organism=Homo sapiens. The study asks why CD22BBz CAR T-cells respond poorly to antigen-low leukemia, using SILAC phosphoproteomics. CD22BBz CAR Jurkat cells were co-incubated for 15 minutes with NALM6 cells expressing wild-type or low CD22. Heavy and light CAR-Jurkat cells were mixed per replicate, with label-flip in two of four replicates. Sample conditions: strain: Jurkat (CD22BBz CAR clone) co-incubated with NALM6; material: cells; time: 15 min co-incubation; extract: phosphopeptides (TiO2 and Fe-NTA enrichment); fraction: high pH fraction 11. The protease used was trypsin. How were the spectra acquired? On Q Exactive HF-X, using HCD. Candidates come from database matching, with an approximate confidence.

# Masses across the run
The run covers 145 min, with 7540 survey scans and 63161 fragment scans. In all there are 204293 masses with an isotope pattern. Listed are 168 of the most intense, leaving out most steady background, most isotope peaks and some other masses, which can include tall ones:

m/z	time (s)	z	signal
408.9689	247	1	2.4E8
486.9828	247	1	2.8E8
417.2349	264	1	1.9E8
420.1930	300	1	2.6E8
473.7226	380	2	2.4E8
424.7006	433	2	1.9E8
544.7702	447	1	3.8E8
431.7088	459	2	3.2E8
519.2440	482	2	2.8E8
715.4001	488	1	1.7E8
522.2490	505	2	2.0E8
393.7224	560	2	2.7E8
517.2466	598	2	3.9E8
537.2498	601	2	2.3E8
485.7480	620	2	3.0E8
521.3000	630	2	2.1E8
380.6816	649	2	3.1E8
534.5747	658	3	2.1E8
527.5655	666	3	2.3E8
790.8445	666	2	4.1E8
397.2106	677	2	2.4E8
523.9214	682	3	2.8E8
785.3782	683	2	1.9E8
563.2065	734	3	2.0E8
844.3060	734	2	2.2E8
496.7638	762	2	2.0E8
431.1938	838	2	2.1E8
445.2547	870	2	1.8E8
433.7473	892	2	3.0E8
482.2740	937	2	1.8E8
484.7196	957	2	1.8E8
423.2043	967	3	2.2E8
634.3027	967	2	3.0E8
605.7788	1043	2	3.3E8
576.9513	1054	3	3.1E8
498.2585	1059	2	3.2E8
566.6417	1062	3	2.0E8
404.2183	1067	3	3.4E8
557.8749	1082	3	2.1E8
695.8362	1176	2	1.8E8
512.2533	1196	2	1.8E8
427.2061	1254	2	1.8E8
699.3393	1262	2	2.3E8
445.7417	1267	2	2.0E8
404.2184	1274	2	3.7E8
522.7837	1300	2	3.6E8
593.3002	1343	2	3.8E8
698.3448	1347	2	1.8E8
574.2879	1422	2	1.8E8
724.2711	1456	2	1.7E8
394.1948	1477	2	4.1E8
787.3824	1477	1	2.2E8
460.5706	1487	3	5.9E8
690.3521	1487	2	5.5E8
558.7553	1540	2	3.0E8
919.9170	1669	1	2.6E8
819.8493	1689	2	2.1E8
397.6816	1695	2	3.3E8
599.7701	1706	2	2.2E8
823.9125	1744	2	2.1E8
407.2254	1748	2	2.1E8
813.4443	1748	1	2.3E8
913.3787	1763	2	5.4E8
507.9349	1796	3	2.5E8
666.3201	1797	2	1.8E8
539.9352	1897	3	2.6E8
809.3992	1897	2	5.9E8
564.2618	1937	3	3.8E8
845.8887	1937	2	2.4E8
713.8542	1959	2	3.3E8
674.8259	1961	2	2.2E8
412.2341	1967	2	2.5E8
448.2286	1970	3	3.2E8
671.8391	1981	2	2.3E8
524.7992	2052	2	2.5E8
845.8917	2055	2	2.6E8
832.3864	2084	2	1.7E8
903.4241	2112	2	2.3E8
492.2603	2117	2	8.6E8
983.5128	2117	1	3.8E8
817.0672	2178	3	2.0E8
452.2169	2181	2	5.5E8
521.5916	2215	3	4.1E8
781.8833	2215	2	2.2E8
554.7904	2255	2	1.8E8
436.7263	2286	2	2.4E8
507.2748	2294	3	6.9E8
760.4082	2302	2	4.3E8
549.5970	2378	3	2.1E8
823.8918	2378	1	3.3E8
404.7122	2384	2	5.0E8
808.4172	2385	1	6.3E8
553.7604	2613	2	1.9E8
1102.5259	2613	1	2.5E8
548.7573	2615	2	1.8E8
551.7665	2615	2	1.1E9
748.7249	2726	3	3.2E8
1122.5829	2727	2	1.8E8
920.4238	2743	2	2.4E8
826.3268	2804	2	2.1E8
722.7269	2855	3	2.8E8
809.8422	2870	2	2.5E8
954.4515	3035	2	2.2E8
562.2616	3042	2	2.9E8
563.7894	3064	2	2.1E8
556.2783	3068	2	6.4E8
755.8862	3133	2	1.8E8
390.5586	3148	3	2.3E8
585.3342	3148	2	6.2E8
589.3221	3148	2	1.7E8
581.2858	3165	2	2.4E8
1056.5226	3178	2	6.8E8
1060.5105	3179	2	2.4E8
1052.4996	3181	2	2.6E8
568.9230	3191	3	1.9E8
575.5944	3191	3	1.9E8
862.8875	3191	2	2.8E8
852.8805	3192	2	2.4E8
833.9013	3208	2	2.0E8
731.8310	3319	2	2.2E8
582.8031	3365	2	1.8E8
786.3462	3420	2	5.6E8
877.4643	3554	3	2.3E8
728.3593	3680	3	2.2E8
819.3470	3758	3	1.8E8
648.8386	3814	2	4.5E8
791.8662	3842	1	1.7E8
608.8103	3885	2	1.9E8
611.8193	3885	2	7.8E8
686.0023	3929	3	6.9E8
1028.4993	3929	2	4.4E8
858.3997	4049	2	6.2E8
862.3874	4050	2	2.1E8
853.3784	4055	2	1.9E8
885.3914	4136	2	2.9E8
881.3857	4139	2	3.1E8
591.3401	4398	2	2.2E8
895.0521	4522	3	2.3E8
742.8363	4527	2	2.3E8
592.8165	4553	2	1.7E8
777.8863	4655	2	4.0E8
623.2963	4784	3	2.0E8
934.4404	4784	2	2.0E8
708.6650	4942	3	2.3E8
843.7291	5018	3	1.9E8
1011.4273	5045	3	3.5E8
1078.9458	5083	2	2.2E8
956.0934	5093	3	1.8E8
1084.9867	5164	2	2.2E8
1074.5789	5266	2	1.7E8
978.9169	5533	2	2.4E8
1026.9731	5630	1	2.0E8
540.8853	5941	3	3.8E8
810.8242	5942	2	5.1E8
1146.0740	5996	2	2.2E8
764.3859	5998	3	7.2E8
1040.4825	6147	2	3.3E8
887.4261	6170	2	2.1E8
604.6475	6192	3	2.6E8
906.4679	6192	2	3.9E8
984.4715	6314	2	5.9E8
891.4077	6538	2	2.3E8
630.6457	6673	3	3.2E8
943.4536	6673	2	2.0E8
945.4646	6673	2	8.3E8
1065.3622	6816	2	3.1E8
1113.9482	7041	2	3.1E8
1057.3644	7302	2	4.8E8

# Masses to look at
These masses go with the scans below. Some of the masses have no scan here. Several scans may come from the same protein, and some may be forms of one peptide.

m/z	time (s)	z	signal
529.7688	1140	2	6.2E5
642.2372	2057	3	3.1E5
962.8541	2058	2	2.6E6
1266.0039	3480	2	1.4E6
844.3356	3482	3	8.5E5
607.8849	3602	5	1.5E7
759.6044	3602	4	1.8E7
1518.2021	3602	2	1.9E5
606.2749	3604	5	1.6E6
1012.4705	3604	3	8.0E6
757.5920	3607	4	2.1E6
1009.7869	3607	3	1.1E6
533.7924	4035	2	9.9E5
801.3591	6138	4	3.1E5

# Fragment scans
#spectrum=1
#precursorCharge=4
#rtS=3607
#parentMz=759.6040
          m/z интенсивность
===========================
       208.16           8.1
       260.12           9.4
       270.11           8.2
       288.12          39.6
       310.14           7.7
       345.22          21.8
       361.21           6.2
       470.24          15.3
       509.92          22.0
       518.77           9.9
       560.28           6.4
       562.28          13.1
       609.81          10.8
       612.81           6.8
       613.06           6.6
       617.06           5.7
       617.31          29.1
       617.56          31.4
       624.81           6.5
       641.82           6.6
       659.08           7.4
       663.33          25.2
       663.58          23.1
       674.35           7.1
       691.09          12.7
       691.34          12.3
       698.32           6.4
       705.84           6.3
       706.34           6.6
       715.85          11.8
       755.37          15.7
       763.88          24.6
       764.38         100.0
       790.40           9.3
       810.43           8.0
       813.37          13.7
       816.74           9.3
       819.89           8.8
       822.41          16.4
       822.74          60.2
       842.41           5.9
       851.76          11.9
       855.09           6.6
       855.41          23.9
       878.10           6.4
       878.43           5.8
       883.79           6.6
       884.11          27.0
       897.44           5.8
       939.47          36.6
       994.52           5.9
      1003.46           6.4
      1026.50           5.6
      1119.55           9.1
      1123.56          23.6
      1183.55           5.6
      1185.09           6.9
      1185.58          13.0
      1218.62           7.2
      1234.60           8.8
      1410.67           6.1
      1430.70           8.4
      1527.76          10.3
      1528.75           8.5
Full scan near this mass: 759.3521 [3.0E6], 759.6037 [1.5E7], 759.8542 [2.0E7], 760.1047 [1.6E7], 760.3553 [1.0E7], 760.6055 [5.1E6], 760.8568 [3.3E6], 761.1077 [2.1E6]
Suggested sequence: TGEPSPPHDILHEPPDVVS[Phospho]DDEK[Label:2H(4)]DHGK[Label:2H(4)]
Chance of being right: 0.90
Protein: RalA-binding protein 1 (RALBP1, Q15311)
Peak annotations: 764.38 [y14-H3PO4²⁺], 288.12 [b3], 855.41 [y22³⁺], 345.22 [y3], 813.37 [y14²⁺], 715.85 [y13-H3PO4²⁺], 609.81 [y11-H3PO4²⁺], 1527.76 [y14-H3PO4], 260.12 [a3], 1119.55 [y10-H3PO4], 1430.70 [y13-H3PO4], 270.11 [b3-H2O], 208.16 [y2], 310.14 [int PPD], 1218.62 [y11-H3PO4], 1185.09 [y21-H3PO4²⁺], 706.34 [b13²⁺ isotope], 560.28 [y10-H3PO4²⁺], 705.84 [b13²⁺], 361.21 [y6²⁺], 1410.67 [b13], 897.44 [y16-H3PO4²⁺]

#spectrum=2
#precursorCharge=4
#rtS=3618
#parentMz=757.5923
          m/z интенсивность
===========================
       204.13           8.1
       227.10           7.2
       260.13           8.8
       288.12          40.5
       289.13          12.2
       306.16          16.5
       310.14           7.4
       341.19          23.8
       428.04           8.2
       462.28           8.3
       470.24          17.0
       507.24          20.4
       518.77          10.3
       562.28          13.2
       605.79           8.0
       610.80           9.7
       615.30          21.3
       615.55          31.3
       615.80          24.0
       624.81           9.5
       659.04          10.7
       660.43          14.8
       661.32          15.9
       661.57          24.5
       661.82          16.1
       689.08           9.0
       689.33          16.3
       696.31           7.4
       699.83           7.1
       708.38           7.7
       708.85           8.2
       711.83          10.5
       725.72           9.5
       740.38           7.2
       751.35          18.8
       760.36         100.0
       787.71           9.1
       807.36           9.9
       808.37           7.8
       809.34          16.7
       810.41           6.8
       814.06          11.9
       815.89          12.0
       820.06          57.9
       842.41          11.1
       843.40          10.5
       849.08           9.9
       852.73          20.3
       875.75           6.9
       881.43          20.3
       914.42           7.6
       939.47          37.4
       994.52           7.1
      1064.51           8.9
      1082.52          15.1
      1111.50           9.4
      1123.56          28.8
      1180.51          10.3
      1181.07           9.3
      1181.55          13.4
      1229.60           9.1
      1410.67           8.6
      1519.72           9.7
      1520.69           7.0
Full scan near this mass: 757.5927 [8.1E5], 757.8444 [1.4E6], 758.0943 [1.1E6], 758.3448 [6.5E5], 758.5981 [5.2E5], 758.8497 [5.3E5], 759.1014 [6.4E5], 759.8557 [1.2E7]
Against scan 1, this peptide measures about 8.05 Da lighter. The peaks in common include that scan's b3 and b13. Moved by the same mass, divided by the ion's charge: that scan's y14²⁺ to 809.34.
Suggested sequence: TGEPSPPHDILHEPPDVVS[Phospho]DDEKDHGK
Chance of being right: 0.90
Protein: RalA-binding protein 1 (RALBP1, Q15311)
Peak annotations: 760.36 [y14-H3PO4²⁺], 288.12 [b3], 341.19 [y3], 507.24 [b10-H2O²⁺], 809.34 [y14²⁺], 711.83 [y13-H3PO4²⁺], 1111.50 [y10-H3PO4], 260.13 [a3], 1410.67 [b13], 204.13 [y2], 605.79 [y11-H3PO4²⁺], 310.14 [int PPD]

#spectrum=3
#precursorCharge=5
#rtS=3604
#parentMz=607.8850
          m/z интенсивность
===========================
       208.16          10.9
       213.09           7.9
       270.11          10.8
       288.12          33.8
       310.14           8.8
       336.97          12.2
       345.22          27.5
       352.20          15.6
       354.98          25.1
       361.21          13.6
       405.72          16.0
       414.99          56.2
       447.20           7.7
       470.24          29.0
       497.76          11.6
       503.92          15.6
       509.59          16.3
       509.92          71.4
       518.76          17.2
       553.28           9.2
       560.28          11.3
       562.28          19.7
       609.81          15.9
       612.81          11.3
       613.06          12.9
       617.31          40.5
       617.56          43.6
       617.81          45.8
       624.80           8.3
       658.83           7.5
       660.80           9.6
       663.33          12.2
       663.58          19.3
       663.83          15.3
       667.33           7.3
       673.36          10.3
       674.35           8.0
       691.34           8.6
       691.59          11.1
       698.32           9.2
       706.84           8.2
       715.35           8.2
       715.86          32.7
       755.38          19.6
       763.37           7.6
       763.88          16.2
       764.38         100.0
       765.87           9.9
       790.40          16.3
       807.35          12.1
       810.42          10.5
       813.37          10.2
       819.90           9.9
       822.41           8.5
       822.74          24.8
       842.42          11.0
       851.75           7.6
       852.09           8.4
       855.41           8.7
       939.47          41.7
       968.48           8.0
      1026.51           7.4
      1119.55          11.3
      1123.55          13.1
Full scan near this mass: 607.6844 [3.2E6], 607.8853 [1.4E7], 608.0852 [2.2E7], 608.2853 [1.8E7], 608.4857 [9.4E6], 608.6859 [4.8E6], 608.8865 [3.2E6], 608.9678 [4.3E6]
The same neutral mass as scan 1, at another charge and at about the same time. Shared peaks include that scan's b3, y2, y3, y6²⁺, y14²⁺ and y22³⁺.
Suggested sequence: TGEPSPPHDILHEPPDVVS[Phospho]DDEK[Label:2H(4)]DHGK[Label:2H(4)]
Chance of being right: 0.90
Protein: RalA-binding protein 1 (RALBP1, Q15311)
Peak annotations: 764.38 [y14-H3PO4²⁺], 288.12 [b3], 715.86 [y13-H3PO4²⁺], 345.22 [y3], 609.81 [y11-H3PO4²⁺], 352.20 [y6-H2O²⁺], 361.21 [y6²⁺], 1119.55 [y10-H3PO4], 560.28 [y10-H3PO4²⁺], 208.16 [y2], 270.11 [b3-H2O], 673.36 [int PPHDIL], 813.37 [y14²⁺], 310.14 [int PPD], 855.41 [y22³⁺], 447.20 [int PPHD], 667.33 [y12-H3PO4²⁺]

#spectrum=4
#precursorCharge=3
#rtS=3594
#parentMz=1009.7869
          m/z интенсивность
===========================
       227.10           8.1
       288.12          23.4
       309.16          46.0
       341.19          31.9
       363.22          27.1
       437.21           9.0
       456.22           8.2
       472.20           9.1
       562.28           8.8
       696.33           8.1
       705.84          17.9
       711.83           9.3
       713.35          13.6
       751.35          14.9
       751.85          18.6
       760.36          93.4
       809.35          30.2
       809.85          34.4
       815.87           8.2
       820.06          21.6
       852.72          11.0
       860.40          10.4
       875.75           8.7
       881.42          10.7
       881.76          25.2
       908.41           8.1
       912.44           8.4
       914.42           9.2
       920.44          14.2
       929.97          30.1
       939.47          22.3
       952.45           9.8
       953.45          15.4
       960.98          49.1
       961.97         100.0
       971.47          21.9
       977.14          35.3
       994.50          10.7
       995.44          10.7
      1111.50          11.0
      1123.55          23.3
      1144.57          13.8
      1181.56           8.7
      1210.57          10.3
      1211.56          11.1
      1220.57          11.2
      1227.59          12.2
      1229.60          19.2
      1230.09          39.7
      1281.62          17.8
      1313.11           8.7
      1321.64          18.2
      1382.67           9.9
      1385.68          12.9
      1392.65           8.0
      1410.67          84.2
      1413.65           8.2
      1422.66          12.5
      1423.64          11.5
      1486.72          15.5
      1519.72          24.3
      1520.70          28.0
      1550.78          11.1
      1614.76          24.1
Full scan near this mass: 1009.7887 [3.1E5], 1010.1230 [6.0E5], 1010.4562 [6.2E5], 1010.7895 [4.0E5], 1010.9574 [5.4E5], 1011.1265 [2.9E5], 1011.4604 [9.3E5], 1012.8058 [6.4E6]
The same neutral mass as scan 2, in a different charge state and at about the same time. Recurring here: scan 2's b3, b13, y3 and y14²⁺.
Suggested sequence: TGEPSPPHDILHEPPDVVS[Phospho]DDEKDHGK
Chance of being right: 0.90
Protein: RalA-binding protein 1 (RALBP1, Q15311)
Peak annotations: 760.36 [y14-H3PO4²⁺], 1410.67 [b13], 1230.09 [y22-H3PO4²⁺ isotope], 977.14 [prec-H3PO4³⁺], 809.85 [y14²⁺ isotope], 341.19 [y3], 809.35 [y14²⁺], 1519.72 [y14-H3PO4], 288.12 [b3], 1229.60 [y22-H3PO4²⁺], 1321.64 [y24-H3PO4²⁺], 705.84 [b13²⁺], 1281.62 [b12], 1144.57 [b11], 713.35 [y6], 1422.66 [y13-H3PO4], 1111.50 [y10-H3PO4], 860.40 [b16²⁺], 1210.57 [y11-H3PO4], 1382.67 [a13], 711.83 [y13-H3PO4²⁺], 472.20 [b5], 456.22 [y4], 696.33 [y6-NH3], 1392.65 [b13-H2O]

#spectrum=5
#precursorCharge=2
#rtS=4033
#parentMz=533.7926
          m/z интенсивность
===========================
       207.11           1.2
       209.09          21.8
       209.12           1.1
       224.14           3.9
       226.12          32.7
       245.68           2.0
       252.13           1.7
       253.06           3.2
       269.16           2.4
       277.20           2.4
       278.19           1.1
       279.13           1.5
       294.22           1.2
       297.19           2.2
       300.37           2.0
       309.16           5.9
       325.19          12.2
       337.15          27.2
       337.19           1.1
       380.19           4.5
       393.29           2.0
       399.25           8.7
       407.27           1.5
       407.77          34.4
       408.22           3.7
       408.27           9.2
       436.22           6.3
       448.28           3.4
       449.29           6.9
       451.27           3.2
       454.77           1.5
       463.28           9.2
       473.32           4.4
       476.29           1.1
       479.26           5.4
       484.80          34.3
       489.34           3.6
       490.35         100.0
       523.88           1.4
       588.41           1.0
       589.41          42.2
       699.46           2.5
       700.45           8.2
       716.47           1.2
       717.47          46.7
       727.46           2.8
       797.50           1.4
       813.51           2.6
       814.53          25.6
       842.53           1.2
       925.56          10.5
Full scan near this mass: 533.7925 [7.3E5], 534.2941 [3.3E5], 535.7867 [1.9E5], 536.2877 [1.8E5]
Suggested sequence: AT[Phospho]PQVPVLR[Label:13C(6)]
Chance of being right: 0.99
Protein: Gamma-tubulin complex component 2 (TUBGCP2, Q9BSJ2)
Peak annotations: 490.35 [y4], 717.47 [y6], 589.41 [y5], 407.77 [y7²⁺], 484.80 [prec-H3PO4²⁺], 226.12 [int PQ], 814.53 [y7], 325.19 [int PQV], 399.25 [y7-NH3²⁺], 700.45 [y6-NH3], 449.29 [y8-H3PO4²⁺], 479.26 [b5-H3PO4], 380.19 [b4-H3PO4], 473.32 [y4-NH3], 253.06 [b2], 277.20 [y2-NH3], 393.29 [y3], 245.68 [y4²⁺], 252.13 [b3-H3PO4], 797.50 [y7-NH3], 294.22 [y2]

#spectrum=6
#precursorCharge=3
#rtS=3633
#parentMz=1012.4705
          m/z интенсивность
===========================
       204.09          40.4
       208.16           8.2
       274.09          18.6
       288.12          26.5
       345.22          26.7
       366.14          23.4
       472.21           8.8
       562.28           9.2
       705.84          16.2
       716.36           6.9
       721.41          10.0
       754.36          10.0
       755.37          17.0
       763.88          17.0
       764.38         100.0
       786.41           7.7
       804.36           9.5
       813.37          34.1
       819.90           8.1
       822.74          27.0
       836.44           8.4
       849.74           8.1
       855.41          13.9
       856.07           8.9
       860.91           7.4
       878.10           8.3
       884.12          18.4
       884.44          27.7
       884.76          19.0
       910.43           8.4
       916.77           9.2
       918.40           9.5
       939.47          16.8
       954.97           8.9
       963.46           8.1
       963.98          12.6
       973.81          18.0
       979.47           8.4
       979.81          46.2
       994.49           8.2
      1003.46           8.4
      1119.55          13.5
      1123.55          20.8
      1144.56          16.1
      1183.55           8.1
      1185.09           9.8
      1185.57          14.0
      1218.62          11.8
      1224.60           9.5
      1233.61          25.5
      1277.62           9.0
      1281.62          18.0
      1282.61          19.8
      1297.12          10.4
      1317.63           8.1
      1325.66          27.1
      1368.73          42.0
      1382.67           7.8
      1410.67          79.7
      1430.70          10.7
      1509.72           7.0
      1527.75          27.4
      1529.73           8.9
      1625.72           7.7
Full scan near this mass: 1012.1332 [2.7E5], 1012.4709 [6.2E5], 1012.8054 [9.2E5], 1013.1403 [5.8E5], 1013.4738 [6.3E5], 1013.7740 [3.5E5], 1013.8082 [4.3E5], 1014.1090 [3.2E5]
The same neutral mass as scan 3, at another charge and at about the same time. The peaks in common include scan 3's b3, y2, y3 and y14²⁺.
Suggested sequence: TGEPSPPHDILHEPPDVVS[Phospho]DDEK[Label:2H(4)]DHGK[Label:2H(4)]
Chance of being right: 0.99
Protein: RalA-binding protein 1 (RALBP1, Q15311)
Peak annotations: 764.38 [y14-H3PO4²⁺], 1410.67 [b13], 979.81 [prec-H3PO4³⁺], 813.37 [y14²⁺], 1527.75 [y14-H3PO4], 1325.66 [y24-H3PO4²⁺], 345.22 [y3], 288.12 [b3], 1233.61 [y22-H3PO4²⁺], 366.14 [int VVS[Phospho]], 1282.61 [y22²⁺], 1281.62 [b12], 705.84 [b13²⁺], 1144.56 [b11], 1119.55 [y10-H3PO4], 1218.62 [y11-H3PO4], 1430.70 [y13-H3PO4], 1297.12 [b24-H3PO4²⁺], 721.41 [y6], 754.36 [b14²⁺], 1185.09 [y21-H3PO4²⁺], 804.36 [y14-H2O²⁺], 918.40 [b9], 916.77 [y24³⁺], 472.21 [b5], 836.44 [y7], 208.16 [y2], 1382.67 [a13], 1625.72 [y14]

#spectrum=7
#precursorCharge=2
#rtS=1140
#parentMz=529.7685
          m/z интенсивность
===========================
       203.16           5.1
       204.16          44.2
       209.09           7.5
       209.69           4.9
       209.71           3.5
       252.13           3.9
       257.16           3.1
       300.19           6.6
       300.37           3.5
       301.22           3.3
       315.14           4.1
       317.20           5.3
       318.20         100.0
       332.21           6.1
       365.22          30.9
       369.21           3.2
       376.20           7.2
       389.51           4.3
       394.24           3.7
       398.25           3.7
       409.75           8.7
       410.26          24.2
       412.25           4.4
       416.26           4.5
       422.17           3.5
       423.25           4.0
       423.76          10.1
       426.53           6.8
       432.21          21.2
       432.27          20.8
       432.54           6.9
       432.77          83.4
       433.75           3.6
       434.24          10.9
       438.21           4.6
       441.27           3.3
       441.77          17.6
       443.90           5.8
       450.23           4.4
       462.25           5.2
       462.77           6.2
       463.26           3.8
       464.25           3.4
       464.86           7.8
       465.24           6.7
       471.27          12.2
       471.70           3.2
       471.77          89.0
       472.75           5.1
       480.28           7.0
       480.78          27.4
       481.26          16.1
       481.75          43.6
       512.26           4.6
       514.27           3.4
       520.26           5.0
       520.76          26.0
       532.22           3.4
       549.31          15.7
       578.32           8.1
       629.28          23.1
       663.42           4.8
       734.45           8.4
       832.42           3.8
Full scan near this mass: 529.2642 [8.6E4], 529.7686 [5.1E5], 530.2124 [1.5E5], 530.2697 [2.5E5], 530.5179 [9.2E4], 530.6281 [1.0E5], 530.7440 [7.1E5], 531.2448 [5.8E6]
Suggested sequence: EPAK[Label:2H(4)]PS[Phospho]PSR[Label:13C(6)]
Chance of being right: 0.98
Protein: RalA-binding protein 1 (RALBP1, Q15311)
Peak annotations: 365.22 [y3], 480.78 [prec-H3PO4²⁺], 520.76 [prec-H2O²⁺], 629.28 [y5], 434.24 [y4-H3PO4], 734.45 [y7-H3PO4], 209.09 [b2-H2O], 465.24 [y8²⁺], 332.21 [y6-H3PO4²⁺], 663.42 [y6-H3PO4], 416.26 [y8-H3PO4²⁺], 412.25 [b4-H2O], 315.14 [y5²⁺], 832.42 [y7], 532.22 [y4], 301.22 [int PAK[Label:2H(4)]]

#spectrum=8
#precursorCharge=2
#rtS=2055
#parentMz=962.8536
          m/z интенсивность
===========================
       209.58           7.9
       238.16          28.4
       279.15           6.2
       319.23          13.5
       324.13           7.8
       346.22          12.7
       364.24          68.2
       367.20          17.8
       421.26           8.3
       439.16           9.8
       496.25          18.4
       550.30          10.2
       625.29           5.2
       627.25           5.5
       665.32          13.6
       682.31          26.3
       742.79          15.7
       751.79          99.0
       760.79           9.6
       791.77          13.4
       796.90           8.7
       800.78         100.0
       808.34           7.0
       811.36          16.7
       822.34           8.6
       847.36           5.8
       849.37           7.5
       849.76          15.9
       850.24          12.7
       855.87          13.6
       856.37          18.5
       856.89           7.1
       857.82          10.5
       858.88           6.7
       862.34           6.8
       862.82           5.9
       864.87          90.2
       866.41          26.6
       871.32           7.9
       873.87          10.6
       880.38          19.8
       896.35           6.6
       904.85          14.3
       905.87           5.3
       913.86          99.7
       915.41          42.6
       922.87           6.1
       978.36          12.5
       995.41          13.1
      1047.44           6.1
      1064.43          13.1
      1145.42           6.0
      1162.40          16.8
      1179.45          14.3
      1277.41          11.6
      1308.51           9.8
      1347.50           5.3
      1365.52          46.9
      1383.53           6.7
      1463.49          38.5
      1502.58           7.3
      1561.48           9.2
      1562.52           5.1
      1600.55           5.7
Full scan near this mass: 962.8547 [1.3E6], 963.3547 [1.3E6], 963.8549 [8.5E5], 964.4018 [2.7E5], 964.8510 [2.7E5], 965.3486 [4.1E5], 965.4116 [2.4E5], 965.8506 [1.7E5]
Suggested sequence: LIHGEDS[Phospho]DS[Phospho]EGEEEGR[Label:13C(6)]
Chance of being right: 0.99
Protein: (E3-independent) E2 ubiquitin-conjugating enzyme (UBE2O, Q9C0C9)
Peak annotations: 800.78 [y14-H3PO4²⁺], 913.86 [prec-H3PO4²⁺], 364.24 [b3], 1463.49 [y13-H3PO4], 238.16 [y2], 682.31 [y6], 880.38 [y8-H3PO4], 496.25 [y4], 367.20 [y3], 1162.40 [y10-H3PO4], 811.36 [y7], 849.76 [y14²⁺], 665.32 [b6], 995.41 [y9-H3PO4], 346.22 [b3-H2O], 978.36 [y8], 1277.41 [y11-H3PO4], 550.30 [b5], 439.16 [int HGED], 1561.48 [y13], 421.26 [b4], 324.13 [int HGE], 849.37 [b8-H3PO4], 1145.42 [b10-H3PO4], 1600.55 [y14-H3PO4], 625.29 [y5]

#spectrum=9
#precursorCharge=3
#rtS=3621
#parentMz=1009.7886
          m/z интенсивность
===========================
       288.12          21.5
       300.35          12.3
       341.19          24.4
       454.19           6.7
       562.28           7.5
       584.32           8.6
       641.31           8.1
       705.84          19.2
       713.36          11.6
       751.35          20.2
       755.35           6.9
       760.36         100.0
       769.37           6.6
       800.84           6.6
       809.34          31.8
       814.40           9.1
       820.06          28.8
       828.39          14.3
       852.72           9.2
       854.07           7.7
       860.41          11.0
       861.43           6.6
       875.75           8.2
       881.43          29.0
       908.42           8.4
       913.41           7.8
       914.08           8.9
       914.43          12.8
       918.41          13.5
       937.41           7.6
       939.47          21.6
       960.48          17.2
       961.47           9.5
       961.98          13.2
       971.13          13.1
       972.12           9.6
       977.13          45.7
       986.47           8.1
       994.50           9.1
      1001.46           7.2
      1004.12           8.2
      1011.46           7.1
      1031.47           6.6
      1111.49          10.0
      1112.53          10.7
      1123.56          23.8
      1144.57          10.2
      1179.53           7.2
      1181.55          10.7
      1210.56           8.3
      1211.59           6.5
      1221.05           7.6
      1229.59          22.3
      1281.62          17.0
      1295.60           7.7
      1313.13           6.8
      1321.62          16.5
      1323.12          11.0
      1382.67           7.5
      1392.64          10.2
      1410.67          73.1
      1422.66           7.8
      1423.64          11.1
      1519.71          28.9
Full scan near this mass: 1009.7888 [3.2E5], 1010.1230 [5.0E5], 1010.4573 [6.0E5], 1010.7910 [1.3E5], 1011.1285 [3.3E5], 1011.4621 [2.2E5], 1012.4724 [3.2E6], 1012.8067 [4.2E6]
The same neutral mass as scan 2, at another charge and at about the same time. Recurring here: that scan's b3, b13, y3 and y14²⁺.
Suggested sequence: TGEPSPPHDILHEPPDVVS[Phospho]DDEKDHGK
Chance of being right: 0.99
Protein: RalA-binding protein 1 (RALBP1, Q15311)
Peak annotations: 760.36 [y14-H3PO4²⁺], 1410.67 [b13], 977.13 [prec-H3PO4³⁺], 809.34 [y14²⁺], 1519.71 [y14-H3PO4], 341.19 [y3], 1229.59 [y22-H3PO4²⁺], 288.12 [b3], 705.84 [b13²⁺], 1281.62 [b12], 1321.62 [y24-H3PO4²⁺], 828.39 [y7], 918.41 [b9], 713.36 [y6], 860.41 [b16²⁺], 1144.57 [b11], 1392.64 [b13-H2O], 1111.49 [y10-H3PO4], 584.32 [y5], 1210.56 [y11-H3PO4], 1004.12 [prec-NH3³⁺], 641.31 [b12²⁺], 1422.66 [y13-H3PO4], 1221.05 [y21-H2O²⁺], 1382.67 [a13], 454.19 [b5-H2O], 1031.47 [b10], 800.84 [y14-NH3²⁺]

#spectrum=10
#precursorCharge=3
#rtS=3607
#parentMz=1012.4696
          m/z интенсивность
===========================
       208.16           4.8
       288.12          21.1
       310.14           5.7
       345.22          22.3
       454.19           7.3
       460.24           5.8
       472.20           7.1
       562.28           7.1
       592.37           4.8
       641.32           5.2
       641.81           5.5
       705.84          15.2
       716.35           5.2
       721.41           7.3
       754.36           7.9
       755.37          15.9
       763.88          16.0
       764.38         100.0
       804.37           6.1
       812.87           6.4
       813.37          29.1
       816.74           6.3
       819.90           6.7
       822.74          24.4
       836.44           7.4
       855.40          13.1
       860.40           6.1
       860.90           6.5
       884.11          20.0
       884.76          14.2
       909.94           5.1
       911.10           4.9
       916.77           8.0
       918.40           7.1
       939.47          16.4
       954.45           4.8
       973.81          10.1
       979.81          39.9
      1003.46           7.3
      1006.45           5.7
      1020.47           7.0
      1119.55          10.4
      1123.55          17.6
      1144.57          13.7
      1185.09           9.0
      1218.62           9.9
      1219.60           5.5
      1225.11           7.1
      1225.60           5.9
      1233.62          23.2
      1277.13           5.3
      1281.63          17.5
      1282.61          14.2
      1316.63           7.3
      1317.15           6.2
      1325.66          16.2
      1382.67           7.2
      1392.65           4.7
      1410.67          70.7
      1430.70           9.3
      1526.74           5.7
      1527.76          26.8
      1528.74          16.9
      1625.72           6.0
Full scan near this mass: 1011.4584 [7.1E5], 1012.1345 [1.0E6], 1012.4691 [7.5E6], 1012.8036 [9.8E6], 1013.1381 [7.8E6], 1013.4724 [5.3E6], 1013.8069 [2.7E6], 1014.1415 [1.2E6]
The same neutral mass as scan 1, at another charge and at about the same time. Recurring here: that scan's b3, b13, b13²⁺, y2, y3 and y14²⁺.
Suggested sequence: TGEPSPPHDILHEPPDVVS[Phospho]DDEK[Label:2H(4)]DHGK[Label:2H(4)]
Chance of being right: 0.99
Protein: RalA-binding protein 1 (RALBP1, Q15311)
Peak annotations: 764.38 [y14-H3PO4²⁺], 1410.67 [b13], 979.81 [prec-H3PO4³⁺], 813.37 [y14²⁺], 1527.76 [y14-H3PO4], 1233.62 [y22-H3PO4²⁺], 345.22 [y3], 288.12 [b3], 1281.63 [b12], 1325.66 [y24-H3PO4²⁺], 705.84 [b13²⁺], 1282.61 [y22²⁺], 1144.57 [b11], 1119.55 [y10-H3PO4], 1218.62 [y11-H3PO4], 1430.70 [y13-H3PO4], 1185.09 [y21-H3PO4²⁺], 916.77 [y24³⁺], 754.36 [b14²⁺], 836.44 [y7], 454.19 [b5-H2O], 721.41 [y6], 1382.67 [a13], 918.40 [b9], 472.20 [b5], 804.37 [y14-H2O²⁺], 860.40 [b16²⁺], 1625.72 [y14], 460.24 [y4], 310.14 [int PPD], 641.81 [b12²⁺ isotope], 1277.13 [y23-H3PO4²⁺], 641.32 [b12²⁺], 909.94 [b17²⁺], 208.16 [y2], 592.37 [y5], 1392.65 [b13-H2O]

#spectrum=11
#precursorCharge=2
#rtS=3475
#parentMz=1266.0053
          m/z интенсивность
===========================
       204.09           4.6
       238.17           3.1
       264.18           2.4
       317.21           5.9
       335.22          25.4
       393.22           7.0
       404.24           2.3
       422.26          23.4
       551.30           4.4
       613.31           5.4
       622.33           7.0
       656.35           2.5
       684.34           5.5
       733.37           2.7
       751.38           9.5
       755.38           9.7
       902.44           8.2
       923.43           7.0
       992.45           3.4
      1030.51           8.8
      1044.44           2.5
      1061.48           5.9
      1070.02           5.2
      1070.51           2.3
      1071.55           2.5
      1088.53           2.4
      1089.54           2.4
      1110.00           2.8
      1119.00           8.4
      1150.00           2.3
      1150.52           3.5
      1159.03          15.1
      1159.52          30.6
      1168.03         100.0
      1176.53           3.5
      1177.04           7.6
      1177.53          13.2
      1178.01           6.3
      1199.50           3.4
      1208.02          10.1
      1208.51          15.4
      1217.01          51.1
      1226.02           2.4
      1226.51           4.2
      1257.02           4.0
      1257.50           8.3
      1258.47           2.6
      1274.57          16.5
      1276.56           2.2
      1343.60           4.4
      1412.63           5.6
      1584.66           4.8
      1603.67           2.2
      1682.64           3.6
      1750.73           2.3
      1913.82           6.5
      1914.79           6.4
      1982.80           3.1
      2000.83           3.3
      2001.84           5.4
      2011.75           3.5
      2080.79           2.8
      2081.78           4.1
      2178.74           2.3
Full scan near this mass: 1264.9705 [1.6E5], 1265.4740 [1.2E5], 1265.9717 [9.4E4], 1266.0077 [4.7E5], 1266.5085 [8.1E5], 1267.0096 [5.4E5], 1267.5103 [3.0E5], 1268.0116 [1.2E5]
Suggested sequence: R[Label:13C(6)]TEGYAAFQEDS[Phospho]S[Phospho]GDEAESPSK[Label:2H(4)]
Chance of being right: 0.99
Protein: RalA-binding protein 1 (RALBP1, Q15311)
Peak annotations: 1217.01 [prec-H3PO4²⁺], 335.22 [y3], 422.26 [y4], 1274.57 [b11], 755.38 [b7], 751.38 [y7], 1030.51 [b9], 1257.50 [prec-NH3²⁺], 902.44 [b8], 622.33 [y6], 923.43 [y9], 393.22 [b3], 317.21 [y3-H2O], 684.34 [b6], 613.31 [b5], 1343.60 [b12-H3PO4], 551.30 [y5], 2081.78 [y18], 1257.02 [prec-H2O²⁺], 1682.64 [b15-H3PO4], 2011.75 [b18-H3PO4], 992.45 [y10-H3PO4], 238.17 [y2], 733.37 [y7-H2O], 264.18 [b2], 2178.74 [b19-H2O], 404.24 [y4-H2O]

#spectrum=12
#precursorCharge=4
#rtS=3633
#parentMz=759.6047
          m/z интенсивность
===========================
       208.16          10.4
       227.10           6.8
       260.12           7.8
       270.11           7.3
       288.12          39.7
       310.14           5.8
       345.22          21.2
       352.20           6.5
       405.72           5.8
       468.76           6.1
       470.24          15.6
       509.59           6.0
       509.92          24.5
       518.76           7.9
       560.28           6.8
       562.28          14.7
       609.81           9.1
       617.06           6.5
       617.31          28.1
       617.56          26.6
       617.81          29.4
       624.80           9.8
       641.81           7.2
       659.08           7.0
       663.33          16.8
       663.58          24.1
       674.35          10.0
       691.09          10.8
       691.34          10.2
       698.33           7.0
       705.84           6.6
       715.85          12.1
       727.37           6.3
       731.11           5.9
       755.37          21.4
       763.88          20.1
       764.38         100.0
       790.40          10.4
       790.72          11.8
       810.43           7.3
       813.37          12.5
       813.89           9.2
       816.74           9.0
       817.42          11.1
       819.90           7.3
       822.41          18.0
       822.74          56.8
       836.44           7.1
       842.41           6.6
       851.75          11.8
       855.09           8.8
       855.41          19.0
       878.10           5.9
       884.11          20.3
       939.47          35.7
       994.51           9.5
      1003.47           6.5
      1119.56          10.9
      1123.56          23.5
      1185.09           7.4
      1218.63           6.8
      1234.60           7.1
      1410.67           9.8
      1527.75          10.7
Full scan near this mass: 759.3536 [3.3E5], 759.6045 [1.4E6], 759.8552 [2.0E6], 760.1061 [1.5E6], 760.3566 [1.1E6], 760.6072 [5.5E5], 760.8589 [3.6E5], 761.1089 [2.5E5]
Same neutral mass as scan 6, at another charge and at about the same time. Shared peaks include scan 6's b3, b13, b13²⁺, y2, y3, y7 and y14²⁺.
Suggested sequence: TGEPSPPHDILHEPPDVVS[Phospho]DDEK[Label:2H(4)]DHGK[Label:2H(4)]
Chance of being right: 0.90
Protein: RalA-binding protein 1 (RALBP1, Q15311)
Peak annotations: 764.38 [y14-H3PO4²⁺], 288.12 [b3], 345.22 [y3], 855.41 [y22³⁺], 813.37 [y14²⁺], 715.85 [y13-H3PO4²⁺], 1119.56 [y10-H3PO4], 1527.75 [y14-H3PO4], 208.16 [y2], 1410.67 [b13], 609.81 [y11-H3PO4²⁺], 260.12 [a3], 1185.09 [y21-H3PO4²⁺], 270.11 [b3-H2O], 836.44 [y7], 560.28 [y10-H3PO4²⁺], 1218.63 [y11-H3PO4], 705.84 [b13²⁺], 352.20 [y6-H2O²⁺], 310.14 [int PPD]

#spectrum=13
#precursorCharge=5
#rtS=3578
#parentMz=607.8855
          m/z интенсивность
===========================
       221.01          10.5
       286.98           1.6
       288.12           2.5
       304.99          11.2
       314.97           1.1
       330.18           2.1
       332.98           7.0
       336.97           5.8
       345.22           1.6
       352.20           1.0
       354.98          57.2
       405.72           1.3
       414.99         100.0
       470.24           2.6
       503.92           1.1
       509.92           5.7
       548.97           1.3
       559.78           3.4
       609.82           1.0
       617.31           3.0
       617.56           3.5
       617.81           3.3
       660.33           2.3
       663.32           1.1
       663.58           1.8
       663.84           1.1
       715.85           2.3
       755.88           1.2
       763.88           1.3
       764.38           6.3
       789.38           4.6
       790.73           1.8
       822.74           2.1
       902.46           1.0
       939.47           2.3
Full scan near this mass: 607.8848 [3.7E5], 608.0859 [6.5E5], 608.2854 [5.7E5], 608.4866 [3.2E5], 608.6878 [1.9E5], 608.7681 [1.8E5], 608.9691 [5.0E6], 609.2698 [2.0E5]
Suggested sequence: TGEPSPPHDILHEPPDVVS[Phospho]DDEK[Label:2H(4)]DHGK[Label:2H(4)]
Chance of being right: 0.60
Protein: RalA-binding protein 1 (RALBP1, Q15311), if the peptide is right
Peak annotations: 764.38 [y14-H3PO4²⁺], 288.12 [b3], 715.85 [y13-H3PO4²⁺], 345.22 [y3], 352.20 [y6-H2O²⁺], 609.82 [y11-H3PO4²⁺]

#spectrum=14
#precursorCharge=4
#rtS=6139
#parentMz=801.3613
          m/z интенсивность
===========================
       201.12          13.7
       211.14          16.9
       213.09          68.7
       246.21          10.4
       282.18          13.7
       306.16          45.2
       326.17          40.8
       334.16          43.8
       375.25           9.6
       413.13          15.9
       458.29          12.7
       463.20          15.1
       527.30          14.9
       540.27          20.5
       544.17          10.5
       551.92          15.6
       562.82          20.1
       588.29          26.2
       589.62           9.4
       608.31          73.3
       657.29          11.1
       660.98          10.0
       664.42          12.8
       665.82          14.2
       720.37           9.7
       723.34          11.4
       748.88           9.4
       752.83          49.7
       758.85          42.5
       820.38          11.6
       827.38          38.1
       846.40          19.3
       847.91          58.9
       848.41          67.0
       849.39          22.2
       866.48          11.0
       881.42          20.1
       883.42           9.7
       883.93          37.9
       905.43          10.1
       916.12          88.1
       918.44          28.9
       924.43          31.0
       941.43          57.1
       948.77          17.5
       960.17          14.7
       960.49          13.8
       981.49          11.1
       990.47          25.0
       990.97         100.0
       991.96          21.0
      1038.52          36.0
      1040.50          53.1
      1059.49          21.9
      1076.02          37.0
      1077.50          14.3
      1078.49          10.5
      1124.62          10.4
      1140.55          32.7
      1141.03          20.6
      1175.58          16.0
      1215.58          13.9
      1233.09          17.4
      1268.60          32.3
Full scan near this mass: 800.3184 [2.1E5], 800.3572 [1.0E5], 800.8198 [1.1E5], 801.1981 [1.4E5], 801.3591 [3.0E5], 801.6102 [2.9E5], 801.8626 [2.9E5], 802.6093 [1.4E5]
Suggested sequence: FWEVIS[Phospho]DEHGIDPTGTYHGDSDLQLER[Label:13C(6)]
Chance of being right: 0.90
Protein: Tubulin beta-4B chain (TUBB4B, P68371) (or a close relative)
Peak annotations: 848.41 [y15²⁺ isotope], 847.91 [y15²⁺], 306.16 [a2], 334.16 [b2], 1038.52 [y9], 588.29 [y10²⁺], 990.47 [y18²⁺], 1175.58 [y10], 463.20 [b3], 664.42 [y5], 981.49 [y8], 866.48 [y7], 905.43 [y16²⁺]

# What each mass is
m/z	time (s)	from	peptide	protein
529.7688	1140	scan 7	EPAK[Label:2H(4)]PS[Phospho]PSR[Label:13C(6)]	RALBP1
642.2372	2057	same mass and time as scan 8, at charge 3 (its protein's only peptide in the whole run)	LIHGEDS[Phospho]DS[Phospho]EGEEEGR[Label:13C(6)]	UBE2O (rests on one peptide)
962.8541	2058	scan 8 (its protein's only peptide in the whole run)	LIHGEDS[Phospho]DS[Phospho]EGEEEGR[Label:13C(6)]	UBE2O (rests on one peptide)
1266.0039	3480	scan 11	R[Label:13C(6)]TEGYAAFQEDS[Phospho]S[Phospho]GDEAESPSK[Label:2H(4)]	RALBP1
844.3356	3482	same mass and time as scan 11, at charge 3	R[Label:13C(6)]TEGYAAFQEDS[Phospho]S[Phospho]GDEAESPSK[Label:2H(4)]	RALBP1
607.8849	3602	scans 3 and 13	TGEPSPPHDILHEPPDVVS[Phospho]DDEK[Label:2H(4)]DHGK[Label:2H(4)]	RALBP1
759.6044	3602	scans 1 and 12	TGEPSPPHDILHEPPDVVS[Phospho]DDEK[Label:2H(4)]DHGK[Label:2H(4)]	RALBP1
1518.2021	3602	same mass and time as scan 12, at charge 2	TGEPSPPHDILHEPPDVVS[Phospho]DDEK[Label:2H(4)]DHGK[Label:2H(4)]	RALBP1
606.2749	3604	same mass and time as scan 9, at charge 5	TGEPSPPHDILHEPPDVVS[Phospho]DDEKDHGK	RALBP1
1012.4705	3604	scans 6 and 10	TGEPSPPHDILHEPPDVVS[Phospho]DDEK[Label:2H(4)]DHGK[Label:2H(4)]	RALBP1
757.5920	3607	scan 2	TGEPSPPHDILHEPPDVVS[Phospho]DDEKDHGK	RALBP1
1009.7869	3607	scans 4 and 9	TGEPSPPHDILHEPPDVVS[Phospho]DDEKDHGK	RALBP1
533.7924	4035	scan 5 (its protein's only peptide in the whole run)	AT[Phospho]PQVPVLR[Label:13C(6)]	TUBGCP2 (rests on one peptide)
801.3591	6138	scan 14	FWEVIS[Phospho]DEHGIDPTGTYHGDSDLQLER[Label:13C(6)]	TUBB4B (or a close relative)

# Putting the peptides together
- Scans 1, 2, 3, 4, 6, 7, 9, 10, 11 and 12: 3 peptides of RalA-binding protein 1 (RALBP1, Q15311). These scans cover residues 44-70, 81-102 and 640-648 of its 655 residues. Scan 13 may belong here too.